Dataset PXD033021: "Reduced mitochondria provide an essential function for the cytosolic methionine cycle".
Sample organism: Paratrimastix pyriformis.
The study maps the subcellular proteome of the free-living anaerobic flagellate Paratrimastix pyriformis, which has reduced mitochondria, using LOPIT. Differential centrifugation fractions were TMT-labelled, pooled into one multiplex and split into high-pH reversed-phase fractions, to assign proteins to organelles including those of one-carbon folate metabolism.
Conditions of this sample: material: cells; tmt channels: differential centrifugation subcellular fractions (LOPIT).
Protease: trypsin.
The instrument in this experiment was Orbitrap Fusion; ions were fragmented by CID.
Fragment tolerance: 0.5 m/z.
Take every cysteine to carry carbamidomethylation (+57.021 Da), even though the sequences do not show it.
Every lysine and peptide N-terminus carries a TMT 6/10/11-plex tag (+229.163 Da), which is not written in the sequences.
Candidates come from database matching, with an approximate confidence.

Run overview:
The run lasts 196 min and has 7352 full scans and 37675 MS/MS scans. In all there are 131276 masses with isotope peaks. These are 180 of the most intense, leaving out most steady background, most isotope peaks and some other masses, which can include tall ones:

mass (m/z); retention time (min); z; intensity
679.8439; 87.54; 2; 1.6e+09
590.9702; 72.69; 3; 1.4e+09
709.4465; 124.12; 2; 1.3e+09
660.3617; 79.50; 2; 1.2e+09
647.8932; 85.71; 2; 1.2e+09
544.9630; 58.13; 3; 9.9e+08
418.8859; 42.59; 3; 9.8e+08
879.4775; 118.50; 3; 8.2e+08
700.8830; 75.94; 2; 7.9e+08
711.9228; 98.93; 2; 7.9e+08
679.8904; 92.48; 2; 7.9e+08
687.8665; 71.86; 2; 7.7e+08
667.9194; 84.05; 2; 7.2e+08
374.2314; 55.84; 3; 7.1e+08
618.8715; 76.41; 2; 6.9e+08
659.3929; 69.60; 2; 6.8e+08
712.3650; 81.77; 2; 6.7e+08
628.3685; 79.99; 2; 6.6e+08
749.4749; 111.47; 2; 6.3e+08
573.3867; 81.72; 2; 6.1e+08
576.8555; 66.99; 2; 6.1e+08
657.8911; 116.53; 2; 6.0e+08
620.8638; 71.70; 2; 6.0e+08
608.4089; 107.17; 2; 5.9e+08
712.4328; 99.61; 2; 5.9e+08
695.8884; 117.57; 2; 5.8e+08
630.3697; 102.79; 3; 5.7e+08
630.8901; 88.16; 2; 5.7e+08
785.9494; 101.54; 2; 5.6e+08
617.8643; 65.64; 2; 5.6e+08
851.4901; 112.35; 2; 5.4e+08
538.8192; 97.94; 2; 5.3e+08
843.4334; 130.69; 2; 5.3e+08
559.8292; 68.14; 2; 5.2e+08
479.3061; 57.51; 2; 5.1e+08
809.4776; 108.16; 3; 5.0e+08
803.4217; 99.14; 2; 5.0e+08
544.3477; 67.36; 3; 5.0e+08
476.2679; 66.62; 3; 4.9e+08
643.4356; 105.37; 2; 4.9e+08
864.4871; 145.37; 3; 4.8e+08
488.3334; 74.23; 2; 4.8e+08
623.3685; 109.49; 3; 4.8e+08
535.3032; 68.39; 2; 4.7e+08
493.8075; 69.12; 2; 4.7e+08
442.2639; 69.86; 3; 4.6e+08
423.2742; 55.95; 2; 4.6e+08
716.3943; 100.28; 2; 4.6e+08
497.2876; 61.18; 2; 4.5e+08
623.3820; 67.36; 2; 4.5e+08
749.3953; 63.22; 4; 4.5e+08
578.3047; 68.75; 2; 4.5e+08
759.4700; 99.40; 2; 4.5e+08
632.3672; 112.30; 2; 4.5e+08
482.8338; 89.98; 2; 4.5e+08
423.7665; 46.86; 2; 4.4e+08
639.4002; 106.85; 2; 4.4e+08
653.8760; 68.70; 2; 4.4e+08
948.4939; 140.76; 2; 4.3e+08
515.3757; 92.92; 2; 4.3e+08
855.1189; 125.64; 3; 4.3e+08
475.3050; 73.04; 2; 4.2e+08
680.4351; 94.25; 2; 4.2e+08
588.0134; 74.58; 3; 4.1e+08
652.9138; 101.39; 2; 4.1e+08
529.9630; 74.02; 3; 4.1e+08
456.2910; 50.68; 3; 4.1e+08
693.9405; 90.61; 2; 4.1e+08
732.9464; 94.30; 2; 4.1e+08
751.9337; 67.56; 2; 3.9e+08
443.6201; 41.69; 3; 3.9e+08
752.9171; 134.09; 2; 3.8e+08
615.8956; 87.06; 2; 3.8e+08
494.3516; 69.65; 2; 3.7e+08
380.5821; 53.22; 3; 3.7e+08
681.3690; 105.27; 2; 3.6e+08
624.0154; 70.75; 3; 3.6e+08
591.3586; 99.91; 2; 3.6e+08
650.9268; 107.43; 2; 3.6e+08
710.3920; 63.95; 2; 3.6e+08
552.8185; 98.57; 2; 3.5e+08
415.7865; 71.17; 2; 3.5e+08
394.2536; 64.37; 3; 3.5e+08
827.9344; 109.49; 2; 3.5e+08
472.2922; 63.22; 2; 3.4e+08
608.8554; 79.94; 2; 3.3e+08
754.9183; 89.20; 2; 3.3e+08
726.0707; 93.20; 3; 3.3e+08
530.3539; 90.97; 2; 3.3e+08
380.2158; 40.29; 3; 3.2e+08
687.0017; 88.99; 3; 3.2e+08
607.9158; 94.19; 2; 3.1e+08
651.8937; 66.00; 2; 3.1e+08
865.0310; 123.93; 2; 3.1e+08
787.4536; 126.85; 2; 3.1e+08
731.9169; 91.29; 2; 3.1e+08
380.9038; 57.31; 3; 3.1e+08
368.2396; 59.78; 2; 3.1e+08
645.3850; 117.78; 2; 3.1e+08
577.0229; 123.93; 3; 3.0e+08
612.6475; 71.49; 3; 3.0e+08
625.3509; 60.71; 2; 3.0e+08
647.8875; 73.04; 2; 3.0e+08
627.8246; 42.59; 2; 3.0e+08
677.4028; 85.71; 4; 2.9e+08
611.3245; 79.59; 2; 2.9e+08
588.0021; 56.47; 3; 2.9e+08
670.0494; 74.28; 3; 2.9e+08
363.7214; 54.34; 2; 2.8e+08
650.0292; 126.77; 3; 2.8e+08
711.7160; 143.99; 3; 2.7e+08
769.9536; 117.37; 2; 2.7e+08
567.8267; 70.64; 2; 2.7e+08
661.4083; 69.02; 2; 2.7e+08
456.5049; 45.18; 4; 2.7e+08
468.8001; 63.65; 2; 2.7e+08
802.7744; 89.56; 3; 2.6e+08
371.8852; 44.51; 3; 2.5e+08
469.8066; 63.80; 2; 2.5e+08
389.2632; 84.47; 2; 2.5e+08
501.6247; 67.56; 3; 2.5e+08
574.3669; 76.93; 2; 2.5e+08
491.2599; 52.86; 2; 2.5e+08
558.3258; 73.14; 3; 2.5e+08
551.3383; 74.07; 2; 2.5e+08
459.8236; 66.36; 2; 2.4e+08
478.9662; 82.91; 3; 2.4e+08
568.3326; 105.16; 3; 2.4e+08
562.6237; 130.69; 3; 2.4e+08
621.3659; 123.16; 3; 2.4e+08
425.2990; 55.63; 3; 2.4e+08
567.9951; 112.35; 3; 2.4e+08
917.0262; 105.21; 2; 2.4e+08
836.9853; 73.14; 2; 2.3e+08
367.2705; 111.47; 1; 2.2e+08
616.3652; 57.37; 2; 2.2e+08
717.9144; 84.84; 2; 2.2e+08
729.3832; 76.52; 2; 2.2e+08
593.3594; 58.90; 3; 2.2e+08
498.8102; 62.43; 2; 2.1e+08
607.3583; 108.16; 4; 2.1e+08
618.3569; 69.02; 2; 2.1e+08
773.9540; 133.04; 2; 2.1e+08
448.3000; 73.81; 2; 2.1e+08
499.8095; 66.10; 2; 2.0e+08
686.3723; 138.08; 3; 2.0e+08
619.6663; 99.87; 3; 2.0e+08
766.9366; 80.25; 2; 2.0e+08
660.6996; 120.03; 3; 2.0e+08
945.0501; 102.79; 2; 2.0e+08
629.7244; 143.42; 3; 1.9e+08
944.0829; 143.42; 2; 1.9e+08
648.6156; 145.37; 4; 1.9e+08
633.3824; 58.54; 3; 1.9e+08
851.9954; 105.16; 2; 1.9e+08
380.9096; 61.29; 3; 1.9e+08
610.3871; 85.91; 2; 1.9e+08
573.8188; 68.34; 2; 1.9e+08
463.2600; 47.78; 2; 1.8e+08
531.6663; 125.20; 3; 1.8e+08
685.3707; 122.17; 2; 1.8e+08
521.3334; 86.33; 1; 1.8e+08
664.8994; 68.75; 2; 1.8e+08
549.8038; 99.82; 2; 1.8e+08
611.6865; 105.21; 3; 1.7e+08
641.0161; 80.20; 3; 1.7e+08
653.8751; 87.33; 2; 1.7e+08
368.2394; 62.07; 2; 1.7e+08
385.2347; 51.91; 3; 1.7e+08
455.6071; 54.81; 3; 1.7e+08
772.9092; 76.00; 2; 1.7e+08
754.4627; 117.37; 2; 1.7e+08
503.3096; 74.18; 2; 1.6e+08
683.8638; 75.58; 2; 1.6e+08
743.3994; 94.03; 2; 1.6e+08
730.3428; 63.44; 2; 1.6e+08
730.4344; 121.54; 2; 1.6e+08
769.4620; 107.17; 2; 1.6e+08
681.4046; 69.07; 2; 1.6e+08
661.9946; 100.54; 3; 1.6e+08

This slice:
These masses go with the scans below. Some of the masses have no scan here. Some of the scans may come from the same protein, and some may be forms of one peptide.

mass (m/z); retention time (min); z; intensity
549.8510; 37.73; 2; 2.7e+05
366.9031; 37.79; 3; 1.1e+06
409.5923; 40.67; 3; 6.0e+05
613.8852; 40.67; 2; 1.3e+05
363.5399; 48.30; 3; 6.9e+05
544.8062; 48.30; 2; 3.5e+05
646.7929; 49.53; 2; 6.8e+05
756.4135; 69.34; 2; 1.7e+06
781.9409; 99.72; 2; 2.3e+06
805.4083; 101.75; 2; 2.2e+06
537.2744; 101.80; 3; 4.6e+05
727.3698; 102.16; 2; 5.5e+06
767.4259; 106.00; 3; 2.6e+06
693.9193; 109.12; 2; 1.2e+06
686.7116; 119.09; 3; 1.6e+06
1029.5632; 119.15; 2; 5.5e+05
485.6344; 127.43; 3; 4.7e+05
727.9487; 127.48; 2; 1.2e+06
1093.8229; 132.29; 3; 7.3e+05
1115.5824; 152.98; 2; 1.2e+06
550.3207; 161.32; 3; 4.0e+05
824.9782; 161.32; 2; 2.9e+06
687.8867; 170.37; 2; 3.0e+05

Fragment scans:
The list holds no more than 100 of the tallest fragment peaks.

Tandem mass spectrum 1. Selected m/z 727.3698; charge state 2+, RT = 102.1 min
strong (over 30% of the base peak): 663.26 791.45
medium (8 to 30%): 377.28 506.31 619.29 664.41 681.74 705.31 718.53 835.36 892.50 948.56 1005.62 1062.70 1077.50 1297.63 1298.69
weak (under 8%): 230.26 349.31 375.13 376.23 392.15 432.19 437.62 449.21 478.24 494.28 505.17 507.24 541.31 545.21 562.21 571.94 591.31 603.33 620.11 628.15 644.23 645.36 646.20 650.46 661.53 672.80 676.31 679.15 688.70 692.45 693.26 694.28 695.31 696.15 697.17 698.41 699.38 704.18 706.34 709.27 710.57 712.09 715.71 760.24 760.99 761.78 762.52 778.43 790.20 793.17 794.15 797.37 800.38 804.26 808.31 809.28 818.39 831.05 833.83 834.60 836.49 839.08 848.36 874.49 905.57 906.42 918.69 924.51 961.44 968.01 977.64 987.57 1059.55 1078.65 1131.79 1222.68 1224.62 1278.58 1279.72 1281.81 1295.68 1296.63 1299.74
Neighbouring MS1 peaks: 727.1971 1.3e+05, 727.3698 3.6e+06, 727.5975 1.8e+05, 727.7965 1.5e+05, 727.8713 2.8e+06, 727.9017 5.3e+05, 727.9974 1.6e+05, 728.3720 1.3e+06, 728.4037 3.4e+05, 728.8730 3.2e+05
Hits:
1) FELGDTLGCGR (prob. 99%)
From: B30.2/SPRY domain-containing protein (PAPYR_9781, A0ABQ8UBA0)
Peaks accounted for: 791.45 b5; 663.26 y6; 506.31 b2; 718.53 p-H2O 2+; 948.56 y9; 1077.50 y10; 835.36 y8; 619.29 b3; 1005.62 b7; 892.50 b6; 1062.70 b8; 377.28 b1; 664.41 y6 M+1; 676.31 b4; 1279.72 b10; 478.24 a2; 432.19 y4-NH3; 562.21 y5; 1222.68 b9; 449.21 y4; 349.31 a1; 778.43 y7; 874.49 b6-H2O; 645.36 y6-H2O; 987.57 b7-H2O; 1059.55 y10-H2O; 375.13 y3-NH3; 591.31 a3; 836.49 y8 M+1; 977.64 a7; 1078.65 y10 M+1; 620.11 b3 M+1; 507.24 b2 M+1

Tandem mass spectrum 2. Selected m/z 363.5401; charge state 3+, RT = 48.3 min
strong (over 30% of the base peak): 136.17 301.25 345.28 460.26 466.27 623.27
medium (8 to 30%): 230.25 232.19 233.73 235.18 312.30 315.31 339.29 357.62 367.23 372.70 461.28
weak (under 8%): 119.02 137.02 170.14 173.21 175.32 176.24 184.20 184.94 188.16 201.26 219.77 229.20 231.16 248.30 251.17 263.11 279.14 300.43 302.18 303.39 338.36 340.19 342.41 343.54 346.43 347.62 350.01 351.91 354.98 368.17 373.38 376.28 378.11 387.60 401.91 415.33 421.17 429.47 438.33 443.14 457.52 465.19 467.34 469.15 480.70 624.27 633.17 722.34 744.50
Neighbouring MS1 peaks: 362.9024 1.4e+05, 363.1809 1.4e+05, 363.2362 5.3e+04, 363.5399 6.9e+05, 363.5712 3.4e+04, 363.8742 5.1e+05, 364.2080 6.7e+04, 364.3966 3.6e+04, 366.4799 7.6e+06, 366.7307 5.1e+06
Hits:
1) HVYDLGR (prob. 99%)
From: Palmitoyltransferase (PAPYR_3061, A0ABQ8UTD1)
Peaks accounted for: 460.26 y4; 466.27 b2; 623.27 y5; 136.17 Imm-Y; 345.28 y3; 372.70 b4 2+; 315.31 b3 2+; 339.29 a1; 367.23 b1; 312.30 y5 2+; 232.19 y2; 233.73 b2 2+; 357.62 p-H2O 3+; 461.28 y4 M+1; 624.27 y5 M+1; 467.34 b2 M+1; 184.20 b1 2+; 429.47 b5 2+; 744.50 b4; 173.21 y3 2+; 368.17 b1 M+1

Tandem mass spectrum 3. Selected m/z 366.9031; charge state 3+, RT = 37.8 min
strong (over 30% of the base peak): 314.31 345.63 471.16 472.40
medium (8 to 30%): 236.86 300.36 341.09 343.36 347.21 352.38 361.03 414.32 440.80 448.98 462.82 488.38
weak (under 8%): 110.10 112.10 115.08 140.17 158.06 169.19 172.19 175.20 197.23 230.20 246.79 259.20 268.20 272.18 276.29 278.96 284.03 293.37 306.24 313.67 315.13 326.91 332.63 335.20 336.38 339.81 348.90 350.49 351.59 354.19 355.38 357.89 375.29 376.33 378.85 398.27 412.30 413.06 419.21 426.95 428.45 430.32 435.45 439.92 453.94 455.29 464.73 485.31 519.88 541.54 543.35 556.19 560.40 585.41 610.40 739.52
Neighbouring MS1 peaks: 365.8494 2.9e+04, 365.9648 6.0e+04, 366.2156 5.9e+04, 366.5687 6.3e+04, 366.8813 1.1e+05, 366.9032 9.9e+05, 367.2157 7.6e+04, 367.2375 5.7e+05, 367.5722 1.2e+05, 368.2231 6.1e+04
Hits:
1) LAGRPVTR (prob. 95%)
From: Transmembrane amino acid transporter (PAPYR_2274, A0ABQ8UQY4)
Peaks accounted for: 472.40 y4; 314.31 b4 2+; 462.82 b7 2+; 361.03 p-H2O 3+; 414.32 b2; 236.86 y4 2+; 343.36 b1; 175.20 y1; 276.29 y2; 375.29 y3; 378.85 y7 2+; 376.33 y3 M+1

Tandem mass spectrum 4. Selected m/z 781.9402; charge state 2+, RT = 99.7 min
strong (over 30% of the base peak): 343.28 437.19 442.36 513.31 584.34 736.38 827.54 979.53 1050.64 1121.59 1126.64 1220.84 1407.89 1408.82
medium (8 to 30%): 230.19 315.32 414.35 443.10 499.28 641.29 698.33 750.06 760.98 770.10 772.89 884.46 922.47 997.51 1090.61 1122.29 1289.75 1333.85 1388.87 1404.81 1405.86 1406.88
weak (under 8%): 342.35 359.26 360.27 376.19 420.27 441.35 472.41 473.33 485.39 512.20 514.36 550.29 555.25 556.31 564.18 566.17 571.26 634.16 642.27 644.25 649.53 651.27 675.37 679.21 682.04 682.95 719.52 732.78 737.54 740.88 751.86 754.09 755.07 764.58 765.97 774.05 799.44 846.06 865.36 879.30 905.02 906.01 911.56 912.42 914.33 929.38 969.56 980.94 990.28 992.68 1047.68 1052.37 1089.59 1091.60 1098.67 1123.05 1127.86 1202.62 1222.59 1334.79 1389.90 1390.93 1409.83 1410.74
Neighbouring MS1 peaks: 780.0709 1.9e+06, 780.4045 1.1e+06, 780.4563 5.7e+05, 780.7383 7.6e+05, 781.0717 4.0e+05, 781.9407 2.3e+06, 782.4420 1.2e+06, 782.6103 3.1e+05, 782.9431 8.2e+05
Hits:
1) LVAAGGEGLEYVR (prob. 99%)
From: polynucleotide adenylyltransferase (PAPYR_7757, A0ABQ8UFN2)
Peaks accounted for: 1220.84 y12; 1121.59 y11; 979.53 y9; 736.38 y6; 1050.64 y10; 513.31 b3; 442.36 b2; 343.28 b1; 1126.64 b10; 827.54 b7; 584.34 b4; 437.19 y3; 772.89 p-H2O 2+; 884.46 b8; 1388.87 b12; 315.32 a1; 641.29 b5; 922.47 y8; 1289.75 b11; 414.35 a2; 698.33 b6; 997.51 b9; 420.27 y3-NH3; 1202.62 y12-H2O; 485.39 a3; 514.36 b3 M+1; 1389.90 b12 M+1; 1098.67 a10; 642.27 b5 M+1; 737.54 y6 M+1

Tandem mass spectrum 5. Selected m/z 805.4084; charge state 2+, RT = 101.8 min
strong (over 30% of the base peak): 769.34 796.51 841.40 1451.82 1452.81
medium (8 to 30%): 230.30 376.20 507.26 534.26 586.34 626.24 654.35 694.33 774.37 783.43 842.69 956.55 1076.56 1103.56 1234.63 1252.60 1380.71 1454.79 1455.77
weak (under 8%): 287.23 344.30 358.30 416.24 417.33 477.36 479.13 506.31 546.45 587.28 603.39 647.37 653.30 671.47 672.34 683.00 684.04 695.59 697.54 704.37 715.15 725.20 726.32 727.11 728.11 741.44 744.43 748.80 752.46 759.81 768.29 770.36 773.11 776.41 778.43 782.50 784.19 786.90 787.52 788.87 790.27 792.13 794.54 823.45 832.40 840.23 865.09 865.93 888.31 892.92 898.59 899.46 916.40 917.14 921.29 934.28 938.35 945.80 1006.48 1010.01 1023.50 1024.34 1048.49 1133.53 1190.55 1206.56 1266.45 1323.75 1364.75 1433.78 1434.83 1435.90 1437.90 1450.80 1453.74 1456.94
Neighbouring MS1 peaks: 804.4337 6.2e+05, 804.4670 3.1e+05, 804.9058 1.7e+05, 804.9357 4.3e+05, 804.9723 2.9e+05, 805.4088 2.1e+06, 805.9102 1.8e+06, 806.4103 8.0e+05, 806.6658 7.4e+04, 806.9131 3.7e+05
Hits:
1) GGYFDFCGTK (prob. 99%)
From: Uncharacterized protein (PAPYR_13513, A0ABQ8U2I1)
Peaks accounted for: 769.34 b5; 841.40 y5; 796.51 p-H2O 2+; 694.33 y4; 956.55 y6; 534.26 y3; 1103.56 y7; 376.20 y1; 654.35 b4; 1234.63 b9; 1076.56 b7; 507.26 b3; 626.24 a4; 344.30 b2; 916.40 b6; 1133.53 b8; 823.45 y5-H2O; 770.36 b5 M+1; 1323.75 y9; 358.30 y1-H2O; 477.36 y2; 287.23 b1; 1266.45 y8

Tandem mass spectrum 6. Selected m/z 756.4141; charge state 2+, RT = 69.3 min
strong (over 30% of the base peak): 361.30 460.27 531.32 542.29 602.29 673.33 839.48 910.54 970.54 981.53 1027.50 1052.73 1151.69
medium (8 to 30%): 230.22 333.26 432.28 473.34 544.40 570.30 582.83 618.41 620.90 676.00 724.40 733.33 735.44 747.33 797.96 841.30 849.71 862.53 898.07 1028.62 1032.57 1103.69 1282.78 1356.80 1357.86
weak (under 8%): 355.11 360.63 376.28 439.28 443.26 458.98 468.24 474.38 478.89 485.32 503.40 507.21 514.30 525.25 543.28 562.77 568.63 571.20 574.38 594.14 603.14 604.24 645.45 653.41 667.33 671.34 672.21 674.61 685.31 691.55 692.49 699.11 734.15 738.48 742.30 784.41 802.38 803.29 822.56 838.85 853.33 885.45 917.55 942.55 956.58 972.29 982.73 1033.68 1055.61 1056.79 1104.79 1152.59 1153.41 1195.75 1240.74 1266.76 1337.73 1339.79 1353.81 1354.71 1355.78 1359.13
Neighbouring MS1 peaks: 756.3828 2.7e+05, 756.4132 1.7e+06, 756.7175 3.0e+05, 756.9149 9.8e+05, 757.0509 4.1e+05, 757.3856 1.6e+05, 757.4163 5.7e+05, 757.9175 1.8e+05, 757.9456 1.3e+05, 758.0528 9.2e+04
Hits:
1) MVAAAPAEGPAAAR (prob. 99%)
From: polynucleotide adenylyltransferase (PAPYR_7757, A0ABQ8UFN2)
Peaks accounted for: 673.33 b5; 839.48 y9; 542.29 y6; 1052.73 y12; 602.29 b4; 1151.69 y13; 970.54 b8; 910.54 y10; 531.32 b3; 460.27 b2; 981.53 y11; 361.30 b1; 1027.50 b9; 747.33 p-H2O 2+; 333.26 a1; 841.30 b7; 1028.62 b9 M+1; 432.28 a2; 724.40 y8-H2O; 645.45 a5; 1337.73 b13; 525.25 y6-NH3; 543.28 y6 M+1; 574.38 a4; 485.32 y5; 1266.76 b12; 1152.59 y13 M+1; 603.14 b4 M+1; 671.34 y7; 1195.75 b11; 503.40 a3; 468.24 y5-NH3; 653.41 y7-H2O

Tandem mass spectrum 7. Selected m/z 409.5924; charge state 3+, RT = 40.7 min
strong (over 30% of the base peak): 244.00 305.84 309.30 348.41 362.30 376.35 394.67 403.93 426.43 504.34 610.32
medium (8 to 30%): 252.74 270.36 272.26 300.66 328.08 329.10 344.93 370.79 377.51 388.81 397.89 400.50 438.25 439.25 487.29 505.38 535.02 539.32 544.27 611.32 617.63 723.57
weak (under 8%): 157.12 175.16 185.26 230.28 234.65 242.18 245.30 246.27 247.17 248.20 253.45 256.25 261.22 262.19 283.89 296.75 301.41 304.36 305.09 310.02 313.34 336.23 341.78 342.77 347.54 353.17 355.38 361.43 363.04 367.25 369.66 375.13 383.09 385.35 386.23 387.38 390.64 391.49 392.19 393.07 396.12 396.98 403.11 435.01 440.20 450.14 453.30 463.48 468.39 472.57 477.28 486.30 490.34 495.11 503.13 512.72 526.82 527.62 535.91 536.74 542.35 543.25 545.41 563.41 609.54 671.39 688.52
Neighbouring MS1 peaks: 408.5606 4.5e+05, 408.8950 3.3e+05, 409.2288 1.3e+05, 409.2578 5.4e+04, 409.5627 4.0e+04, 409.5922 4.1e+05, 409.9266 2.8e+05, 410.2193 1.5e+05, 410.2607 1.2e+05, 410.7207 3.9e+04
Hits:
1) HTAALQK (prob. 98%)
From: B30.2/SPRY domain-containing protein (PAPYR_9781, A0ABQ8UBA0)
Peaks accounted for: 504.34 y2; 305.84 b4 2+; 376.35 y1; 362.30 b5 2+; 610.32 b4; 403.93 p-H2O 3+; 426.43 b6 2+; 309.30 y3 2+; 539.32 b3; 252.74 y2 2+; 723.57 b5; 344.93 y4 2+; 270.36 b3 2+; 617.63 y3; 487.29 y2-NH3; 505.38 y2 M+1; 611.32 b4 M+1; 377.51 y1 M+1; 468.39 b2; 688.52 y4; 367.25 b1

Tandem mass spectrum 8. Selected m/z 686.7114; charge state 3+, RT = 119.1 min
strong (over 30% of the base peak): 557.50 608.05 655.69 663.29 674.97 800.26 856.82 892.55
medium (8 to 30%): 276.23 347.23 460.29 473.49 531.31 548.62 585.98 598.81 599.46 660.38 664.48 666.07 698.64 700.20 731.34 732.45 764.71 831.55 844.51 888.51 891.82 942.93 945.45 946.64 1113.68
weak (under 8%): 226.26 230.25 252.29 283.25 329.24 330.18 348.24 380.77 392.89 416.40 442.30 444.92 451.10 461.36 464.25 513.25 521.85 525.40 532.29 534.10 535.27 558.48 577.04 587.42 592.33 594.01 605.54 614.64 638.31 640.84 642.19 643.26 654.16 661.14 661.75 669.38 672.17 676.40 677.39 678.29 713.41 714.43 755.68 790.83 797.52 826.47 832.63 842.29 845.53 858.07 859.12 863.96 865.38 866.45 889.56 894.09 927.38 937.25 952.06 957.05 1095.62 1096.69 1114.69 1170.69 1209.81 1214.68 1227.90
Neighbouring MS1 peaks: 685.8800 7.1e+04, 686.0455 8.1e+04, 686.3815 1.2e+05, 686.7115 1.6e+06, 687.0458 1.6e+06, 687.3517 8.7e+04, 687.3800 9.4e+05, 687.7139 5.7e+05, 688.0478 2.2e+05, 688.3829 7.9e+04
Hits:
1) YAAGAPAGGPATLAEALATR (prob. 99%)
From: B30.2/SPRY domain-containing protein (PAPYR_9781, A0ABQ8UBA0)
Peaks accounted for: 655.69 b13-H2O 2+; 800.26 b16 2+; 856.82 b17 2+; 663.29 b5; 557.50 y11 2+ or b11 2+; 608.05 b12 2+; 347.23 y3; 731.34 y7; 945.45 y9 or b9; 764.71 b15 2+; 700.20 b14 2+; 698.64 y15 2+; 473.49 y9 2+ or b9 2+; 460.29 y4; 660.38 y6; 732.45 y7 M+1; 844.51 y8; 276.23 y2; 598.81 b12-H2O 2+; 585.98 y12 2+; 531.31 y5; 942.93 b19 2+; 891.82 b18 2+; 1113.68 y11 or b11; 831.55 b7; 888.51 b8; 521.85 b10 2+; 713.41 y7-H2O; 329.24 y3-H2O; 845.53 y8 M+1; 592.33 b4; 442.30 y4-H2O; 889.56 b8 M+1; 461.36 y4 M+1; 535.27 b3; 532.29 y5 M+1; 826.47 y8-H2O; 464.25 b2; 832.63 b7 M+1; 1214.68 b12; 1170.69 y12

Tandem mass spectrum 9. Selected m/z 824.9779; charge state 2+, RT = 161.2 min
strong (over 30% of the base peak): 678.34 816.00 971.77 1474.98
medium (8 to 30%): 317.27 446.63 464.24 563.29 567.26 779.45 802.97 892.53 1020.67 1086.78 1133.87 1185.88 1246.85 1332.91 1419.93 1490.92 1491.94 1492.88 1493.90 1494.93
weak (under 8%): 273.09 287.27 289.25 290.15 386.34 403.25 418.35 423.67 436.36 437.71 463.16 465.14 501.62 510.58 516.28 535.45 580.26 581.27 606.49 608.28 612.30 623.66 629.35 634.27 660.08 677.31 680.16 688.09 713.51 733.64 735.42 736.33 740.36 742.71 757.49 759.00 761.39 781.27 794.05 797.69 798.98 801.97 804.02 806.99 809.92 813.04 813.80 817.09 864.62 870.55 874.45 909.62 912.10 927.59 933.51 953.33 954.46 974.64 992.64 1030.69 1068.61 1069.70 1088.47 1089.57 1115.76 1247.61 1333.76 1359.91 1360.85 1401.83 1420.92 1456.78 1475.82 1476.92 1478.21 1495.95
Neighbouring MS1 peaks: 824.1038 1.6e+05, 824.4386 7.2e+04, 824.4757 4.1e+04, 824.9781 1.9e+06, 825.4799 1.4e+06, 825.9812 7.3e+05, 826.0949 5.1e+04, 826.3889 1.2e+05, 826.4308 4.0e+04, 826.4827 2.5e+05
Hits:
1) SFVDTLQLLIDR (prob. 99%)
From: B30.2/SPRY domain-containing protein (PAPYR_9781, A0ABQ8UBA0)
Peaks accounted for: 971.77 y8; 678.34 b4; 1474.98 b11; 816.00 p-H2O 2+; 1020.67 b7; 1086.78 y9; 1185.88 y10; 1133.87 b8; 779.45 b5; 1332.91 y11; 1246.85 b9; 563.29 b3; 464.24 b2; 892.53 b6; 317.27 b1; 757.49 y6; 629.35 y5; 516.28 y4; 870.55 y7; 761.39 b5-H2O; 1359.91 b10; 1475.82 b11 M+1; 535.45 a3; 436.36 a2; 874.45 b6-H2O; 289.25 a1; 403.25 y3; 1333.76 y11 M+1; 386.34 y3-NH3; 1456.78 b11-H2O; 1360.85 b10 M+1; 465.14 b2 M+1

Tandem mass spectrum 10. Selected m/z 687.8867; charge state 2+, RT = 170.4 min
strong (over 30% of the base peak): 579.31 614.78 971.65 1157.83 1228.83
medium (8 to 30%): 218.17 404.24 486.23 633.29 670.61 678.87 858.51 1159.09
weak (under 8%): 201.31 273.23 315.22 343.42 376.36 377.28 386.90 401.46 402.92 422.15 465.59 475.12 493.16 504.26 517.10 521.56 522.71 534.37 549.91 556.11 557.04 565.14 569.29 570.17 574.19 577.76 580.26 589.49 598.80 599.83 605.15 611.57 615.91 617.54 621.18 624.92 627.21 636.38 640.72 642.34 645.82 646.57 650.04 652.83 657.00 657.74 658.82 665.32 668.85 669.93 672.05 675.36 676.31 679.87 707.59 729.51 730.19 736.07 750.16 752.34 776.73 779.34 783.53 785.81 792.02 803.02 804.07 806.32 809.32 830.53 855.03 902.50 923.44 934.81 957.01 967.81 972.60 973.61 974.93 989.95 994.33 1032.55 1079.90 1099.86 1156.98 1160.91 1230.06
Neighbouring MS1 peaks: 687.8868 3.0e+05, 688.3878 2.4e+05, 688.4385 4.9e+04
Hits:
1) ILLCELWAQ (prob. 99%)
From: polynucleotide adenylyltransferase (PAPYR_7757, A0ABQ8UFN2)
Peaks accounted for: 1157.83 b7; 1228.83 b8; 971.65 b6; 218.17 y2; 404.24 y3; 858.51 b5; 678.87 p-H2O 2+; 972.60 b6 M+1; 729.51 b4; 830.53 a5; 315.22 a1; 343.42 b1; 1032.55 y8

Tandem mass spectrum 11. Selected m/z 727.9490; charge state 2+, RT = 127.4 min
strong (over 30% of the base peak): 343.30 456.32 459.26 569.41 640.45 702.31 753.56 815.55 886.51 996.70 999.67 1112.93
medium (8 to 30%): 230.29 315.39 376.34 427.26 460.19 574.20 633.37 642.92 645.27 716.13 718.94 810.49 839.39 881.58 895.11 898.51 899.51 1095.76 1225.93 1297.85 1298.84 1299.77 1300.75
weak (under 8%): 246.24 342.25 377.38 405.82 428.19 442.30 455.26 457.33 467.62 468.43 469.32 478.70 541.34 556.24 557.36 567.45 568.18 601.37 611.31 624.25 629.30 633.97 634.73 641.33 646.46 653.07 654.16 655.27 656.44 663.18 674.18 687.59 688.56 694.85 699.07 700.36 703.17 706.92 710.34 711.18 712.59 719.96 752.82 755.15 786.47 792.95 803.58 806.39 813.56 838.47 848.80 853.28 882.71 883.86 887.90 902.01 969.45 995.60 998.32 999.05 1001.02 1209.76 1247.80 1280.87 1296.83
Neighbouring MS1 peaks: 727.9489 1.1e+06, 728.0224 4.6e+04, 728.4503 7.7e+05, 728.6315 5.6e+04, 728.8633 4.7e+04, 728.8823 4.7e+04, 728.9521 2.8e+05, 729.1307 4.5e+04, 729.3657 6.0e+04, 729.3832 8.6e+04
Hits:
1) ILLALGADVNAR (prob. 99%)
From: B30.2/SPRY domain-containing protein (PAPYR_9781, A0ABQ8UBA0)
Peaks accounted for: 459.26 y4; 996.70 b8; 640.45 b4; 886.51 y9; 569.41 b3; 702.31 y7; 456.32 b2; 999.67 y10; 753.56 b5; 815.55 y8; 343.30 b1; 718.94 p-H2O 2+; 315.39 a1; 810.49 b6; 881.58 b7; 645.27 y6; 1095.76 b9; 574.20 y5; 460.19 y4 M+1; 641.33 b4 M+1; 1280.87 b11; 1209.76 b10; 541.34 a3; 703.17 y7 M+1; 646.46 y6 M+1; 442.30 y4-NH3; 246.24 y2; 556.24 y5-H2O; 882.71 b7 M+1; 342.25 y3-H2O; 457.33 b2 M+1

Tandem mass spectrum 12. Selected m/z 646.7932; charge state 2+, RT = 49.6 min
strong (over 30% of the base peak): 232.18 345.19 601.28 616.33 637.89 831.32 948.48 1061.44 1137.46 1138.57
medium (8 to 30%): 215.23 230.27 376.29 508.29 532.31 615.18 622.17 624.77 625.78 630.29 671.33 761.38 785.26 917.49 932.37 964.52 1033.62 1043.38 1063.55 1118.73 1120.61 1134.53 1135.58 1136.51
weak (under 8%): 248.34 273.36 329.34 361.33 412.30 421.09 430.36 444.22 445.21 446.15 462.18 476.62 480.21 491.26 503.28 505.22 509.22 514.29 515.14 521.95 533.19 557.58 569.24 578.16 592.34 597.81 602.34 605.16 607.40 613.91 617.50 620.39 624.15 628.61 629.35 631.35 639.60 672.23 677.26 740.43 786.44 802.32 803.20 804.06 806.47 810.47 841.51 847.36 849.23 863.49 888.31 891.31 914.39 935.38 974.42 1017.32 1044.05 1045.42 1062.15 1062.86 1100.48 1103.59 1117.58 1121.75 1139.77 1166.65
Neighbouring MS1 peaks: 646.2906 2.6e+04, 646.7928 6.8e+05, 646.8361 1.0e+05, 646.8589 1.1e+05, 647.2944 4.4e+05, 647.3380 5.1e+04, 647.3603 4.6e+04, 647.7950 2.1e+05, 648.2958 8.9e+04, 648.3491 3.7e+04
Hits:
1) DYYCTEGR (prob. 99%)
From: polynucleotide adenylyltransferase (PAPYR_7757, A0ABQ8UFN2)
Peaks accounted for: 637.89 p-H2O 2+; 1061.44 b6; 948.48 y7; 232.18 y2; 345.19 b1; 831.32 b4; 508.29 b2; 671.33 b3; 932.37 b5; 785.26 y6; 1043.38 b6-H2O; 622.17 y5; 914.39 b5-H2O; 480.21 a2; 462.18 y4; 444.22 y4-H2O; 509.22 b2 M+1; 1100.48 b7-H2O; 361.33 y3; 786.44 y6 M+1; 672.23 b3 M+1

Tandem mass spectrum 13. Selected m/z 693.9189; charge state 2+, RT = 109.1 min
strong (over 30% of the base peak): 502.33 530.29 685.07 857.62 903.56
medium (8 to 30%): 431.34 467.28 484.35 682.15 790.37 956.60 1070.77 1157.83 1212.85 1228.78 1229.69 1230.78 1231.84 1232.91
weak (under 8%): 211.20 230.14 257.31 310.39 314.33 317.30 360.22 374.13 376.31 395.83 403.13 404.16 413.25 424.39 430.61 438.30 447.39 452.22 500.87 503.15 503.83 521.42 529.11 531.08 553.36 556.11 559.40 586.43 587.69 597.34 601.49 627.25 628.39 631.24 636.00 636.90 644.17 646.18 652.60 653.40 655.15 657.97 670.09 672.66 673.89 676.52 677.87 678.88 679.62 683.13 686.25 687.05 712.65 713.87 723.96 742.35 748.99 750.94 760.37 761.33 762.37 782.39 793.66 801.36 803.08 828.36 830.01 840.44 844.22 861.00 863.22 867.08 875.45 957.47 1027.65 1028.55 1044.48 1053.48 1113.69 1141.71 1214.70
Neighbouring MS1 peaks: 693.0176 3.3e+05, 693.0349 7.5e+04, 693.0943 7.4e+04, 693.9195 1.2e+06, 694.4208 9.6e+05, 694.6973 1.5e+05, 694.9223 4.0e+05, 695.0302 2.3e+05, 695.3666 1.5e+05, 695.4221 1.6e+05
Hits:
1) SNVPYLPLVR (prob. 99%)
From: B30.2/SPRY domain-containing protein (PAPYR_9781, A0ABQ8UBA0)
Peaks accounted for: 857.62 y7; 685.07 p-H2O 2+; 903.56 b6; 530.29 b3; 502.33 a3; 431.34 b2; 790.37 b5; 1212.85 b9; 467.28 y4-NH3; 956.60 y8; 1070.77 y9; 484.35 y4; 1113.69 b8; 317.30 b1; 760.37 y6; 840.44 y7-NH3; 597.34 y5; 413.25 b2-H2O; 761.33 y6 M+1; 957.47 y8 M+1

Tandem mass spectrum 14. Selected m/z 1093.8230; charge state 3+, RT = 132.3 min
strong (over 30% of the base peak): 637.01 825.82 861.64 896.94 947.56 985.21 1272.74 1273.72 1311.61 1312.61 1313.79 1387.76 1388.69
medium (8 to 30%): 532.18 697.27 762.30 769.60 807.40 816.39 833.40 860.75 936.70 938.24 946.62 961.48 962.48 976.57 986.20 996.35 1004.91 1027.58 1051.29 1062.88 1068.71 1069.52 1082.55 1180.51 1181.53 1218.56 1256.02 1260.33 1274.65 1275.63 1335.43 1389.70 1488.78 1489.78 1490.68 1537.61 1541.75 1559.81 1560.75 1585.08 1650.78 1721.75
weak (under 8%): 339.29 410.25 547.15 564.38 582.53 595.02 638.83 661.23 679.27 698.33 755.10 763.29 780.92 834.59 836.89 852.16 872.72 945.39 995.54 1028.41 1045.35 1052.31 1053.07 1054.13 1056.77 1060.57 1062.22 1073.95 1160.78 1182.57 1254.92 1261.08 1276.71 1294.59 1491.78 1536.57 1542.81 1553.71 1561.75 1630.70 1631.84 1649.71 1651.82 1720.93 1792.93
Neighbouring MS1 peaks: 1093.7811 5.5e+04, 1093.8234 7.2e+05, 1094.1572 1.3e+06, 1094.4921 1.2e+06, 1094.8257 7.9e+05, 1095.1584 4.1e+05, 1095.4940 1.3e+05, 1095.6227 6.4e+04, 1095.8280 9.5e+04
Hits:
1) DAMMEEDEMPQLAATDPDVQATEDELR (prob. 99%)
From: B30.2/SPRY domain-containing protein (PAPYR_9781, A0ABQ8UBA0)
Peaks accounted for: 1312.61 b9 M+1; 1311.61 b9; 1272.74 y11; 1273.72 y11 M+1; 985.21 y18 2+; 1387.76 y12; 637.01 y11 2+; 1388.69 y12 M+1; 961.48 y8; 1489.78 y13 M+1; 1488.78 y13; 833.40 y7; 1180.51 b8; 762.30 y6; 1181.53 b8 M+1; 1559.81 y14; 1004.91 b16 2+; 936.70 y17 2+; 1541.75 y14-H2O; 807.40 b5; 938.24 b15-H2O 2+; 1650.78 b12 M+1; 834.59 y7 M+1; 1631.84 b12-H2O; 1649.71 b12; 1053.07 b17 2+; 1536.57 b11; 995.54 b16-H2O 2+; 872.72 y16 2+; 763.29 y6 M+1; 1060.57 y9; 1630.70 y15; 1720.93 b13

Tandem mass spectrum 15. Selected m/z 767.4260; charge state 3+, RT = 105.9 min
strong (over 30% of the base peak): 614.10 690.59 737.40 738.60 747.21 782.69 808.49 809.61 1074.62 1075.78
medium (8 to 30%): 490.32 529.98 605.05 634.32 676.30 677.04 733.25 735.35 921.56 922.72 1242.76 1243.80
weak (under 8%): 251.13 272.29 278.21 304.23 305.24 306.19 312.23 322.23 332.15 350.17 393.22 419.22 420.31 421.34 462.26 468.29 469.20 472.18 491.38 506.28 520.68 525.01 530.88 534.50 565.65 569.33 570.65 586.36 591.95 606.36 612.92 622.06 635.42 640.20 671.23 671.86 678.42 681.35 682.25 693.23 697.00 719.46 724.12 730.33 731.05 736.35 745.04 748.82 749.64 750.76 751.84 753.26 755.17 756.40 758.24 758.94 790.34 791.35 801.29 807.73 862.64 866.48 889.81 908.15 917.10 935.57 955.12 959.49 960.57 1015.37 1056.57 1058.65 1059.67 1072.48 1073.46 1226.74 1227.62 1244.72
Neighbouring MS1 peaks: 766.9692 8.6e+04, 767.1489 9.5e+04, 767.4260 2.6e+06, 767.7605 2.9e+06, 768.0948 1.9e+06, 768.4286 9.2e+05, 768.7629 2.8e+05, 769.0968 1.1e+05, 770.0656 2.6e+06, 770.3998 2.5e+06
Hits:
1) YLQEPVDPAHLAPATPVPR (prob. 99%)
From: Transmembrane amino acid transporter (PAPYR_2274, A0ABQ8UQY4)
Peaks accounted for: 737.40 y7; 690.59 b10 2+; 1074.62 b7; 614.10 y12 2+; 747.21 b11 2+; 1075.78 b7 M+1; 782.69 b12 2+; 808.49 y8; 738.60 y7 M+1; 809.61 y8 M+1; 921.56 y9; 922.72 y9 M+1; 529.98 y10 2+; 1242.76 b9; 1243.80 b9 M+1; 735.35 a4; 634.32 b3; 605.05 y12-H2O 2+; 959.49 b6; 1058.65 y10; 506.28 b2; 468.29 y4; 719.46 y7-H2O; 1059.67 y10 M+1; 393.22 b1; 960.57 b6 M+1; 917.10 b15 2+; 635.42 b3 M+1; 1056.57 b7-H2O; 569.33 y5; 469.20 y4 M+1

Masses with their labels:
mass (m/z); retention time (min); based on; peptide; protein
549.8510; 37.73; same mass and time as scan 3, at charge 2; LAGRPVTR; Transmembrane amino acid transporter (A0ABQ8UQY4)
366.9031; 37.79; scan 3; LAGRPVTR; Transmembrane amino acid transporter (A0ABQ8UQY4)
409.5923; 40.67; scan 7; HTAALQK; B30.2/SPRY domain-containing protein (A0ABQ8UBA0)
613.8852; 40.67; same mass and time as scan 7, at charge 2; HTAALQK; B30.2/SPRY domain-containing protein (A0ABQ8UBA0)
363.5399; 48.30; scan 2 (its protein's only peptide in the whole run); HVYDLGR; Palmitoyltransferase (A0ABQ8UTD1) (rests on one peptide)
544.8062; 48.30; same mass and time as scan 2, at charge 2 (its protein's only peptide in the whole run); HVYDLGR; Palmitoyltransferase (A0ABQ8UTD1) (rests on one peptide)
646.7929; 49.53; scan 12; DYYCTEGR; polynucleotide adenylyltransferase (A0ABQ8UFN2)
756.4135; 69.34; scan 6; MVAAAPAEGPAAAR; polynucleotide adenylyltransferase (A0ABQ8UFN2)
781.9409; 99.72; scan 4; LVAAGGEGLEYVR; polynucleotide adenylyltransferase (A0ABQ8UFN2)
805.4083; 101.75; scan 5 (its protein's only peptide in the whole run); GGYFDFCGTK; Uncharacterized protein (A0ABQ8U2I1) (rests on one peptide)
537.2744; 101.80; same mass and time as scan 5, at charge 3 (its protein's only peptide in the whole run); GGYFDFCGTK; Uncharacterized protein (A0ABQ8U2I1) (rests on one peptide)
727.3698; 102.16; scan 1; FELGDTLGCGR; B30.2/SPRY domain-containing protein (A0ABQ8UBA0)
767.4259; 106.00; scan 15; YLQEPVDPAHLAPATPVPR; Transmembrane amino acid transporter (A0ABQ8UQY4)
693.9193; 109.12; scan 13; SNVPYLPLVR; B30.2/SPRY domain-containing protein (A0ABQ8UBA0)
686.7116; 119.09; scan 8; YAAGAPAGGPATLAEALATR; B30.2/SPRY domain-containing protein (A0ABQ8UBA0)
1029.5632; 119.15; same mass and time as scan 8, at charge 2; YAAGAPAGGPATLAEALATR; B30.2/SPRY domain-containing protein (A0ABQ8UBA0)
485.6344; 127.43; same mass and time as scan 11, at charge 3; ILLALGADVNAR; B30.2/SPRY domain-containing protein (A0ABQ8UBA0)
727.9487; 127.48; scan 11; ILLALGADVNAR; B30.2/SPRY domain-containing protein (A0ABQ8UBA0)
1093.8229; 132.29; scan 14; DAMMEEDEMPQLAATDPDVQATEDELR; B30.2/SPRY domain-containing protein (A0ABQ8UBA0)
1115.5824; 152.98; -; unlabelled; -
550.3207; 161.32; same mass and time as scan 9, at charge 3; SFVDTLQLLIDR; B30.2/SPRY domain-containing protein (A0ABQ8UBA0)
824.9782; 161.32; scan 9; SFVDTLQLLIDR; B30.2/SPRY domain-containing protein (A0ABQ8UBA0)
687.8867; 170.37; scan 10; ILLCELWAQ; polynucleotide adenylyltransferase (A0ABQ8UFN2)

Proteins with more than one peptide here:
- Scans 1, 7, 8, 9, 11, 13 and 14: 7 peptides of B30.2/SPRY domain-containing protein (PAPYR_9781, A0ABQ8UBA0). These scans cover residues 78-88, 510-519, 545-571, 681-692, 721-732, 810-829 and 875-881 of its 946 residues.
- Scans 3 and 15: 2 peptides of Transmembrane amino acid transporter (PAPYR_2274, A0ABQ8UQY4). These scans cover residues 436-454 and 601-608 of its 718 residues.
- Scans 4, 6, 10 and 12: 4 peptides of polynucleotide adenylyltransferase (PAPYR_7757, A0ABQ8UFN2). These scans cover residues 264-271, 321-329, 619-632 and 1091-1103 of its 1525 residues.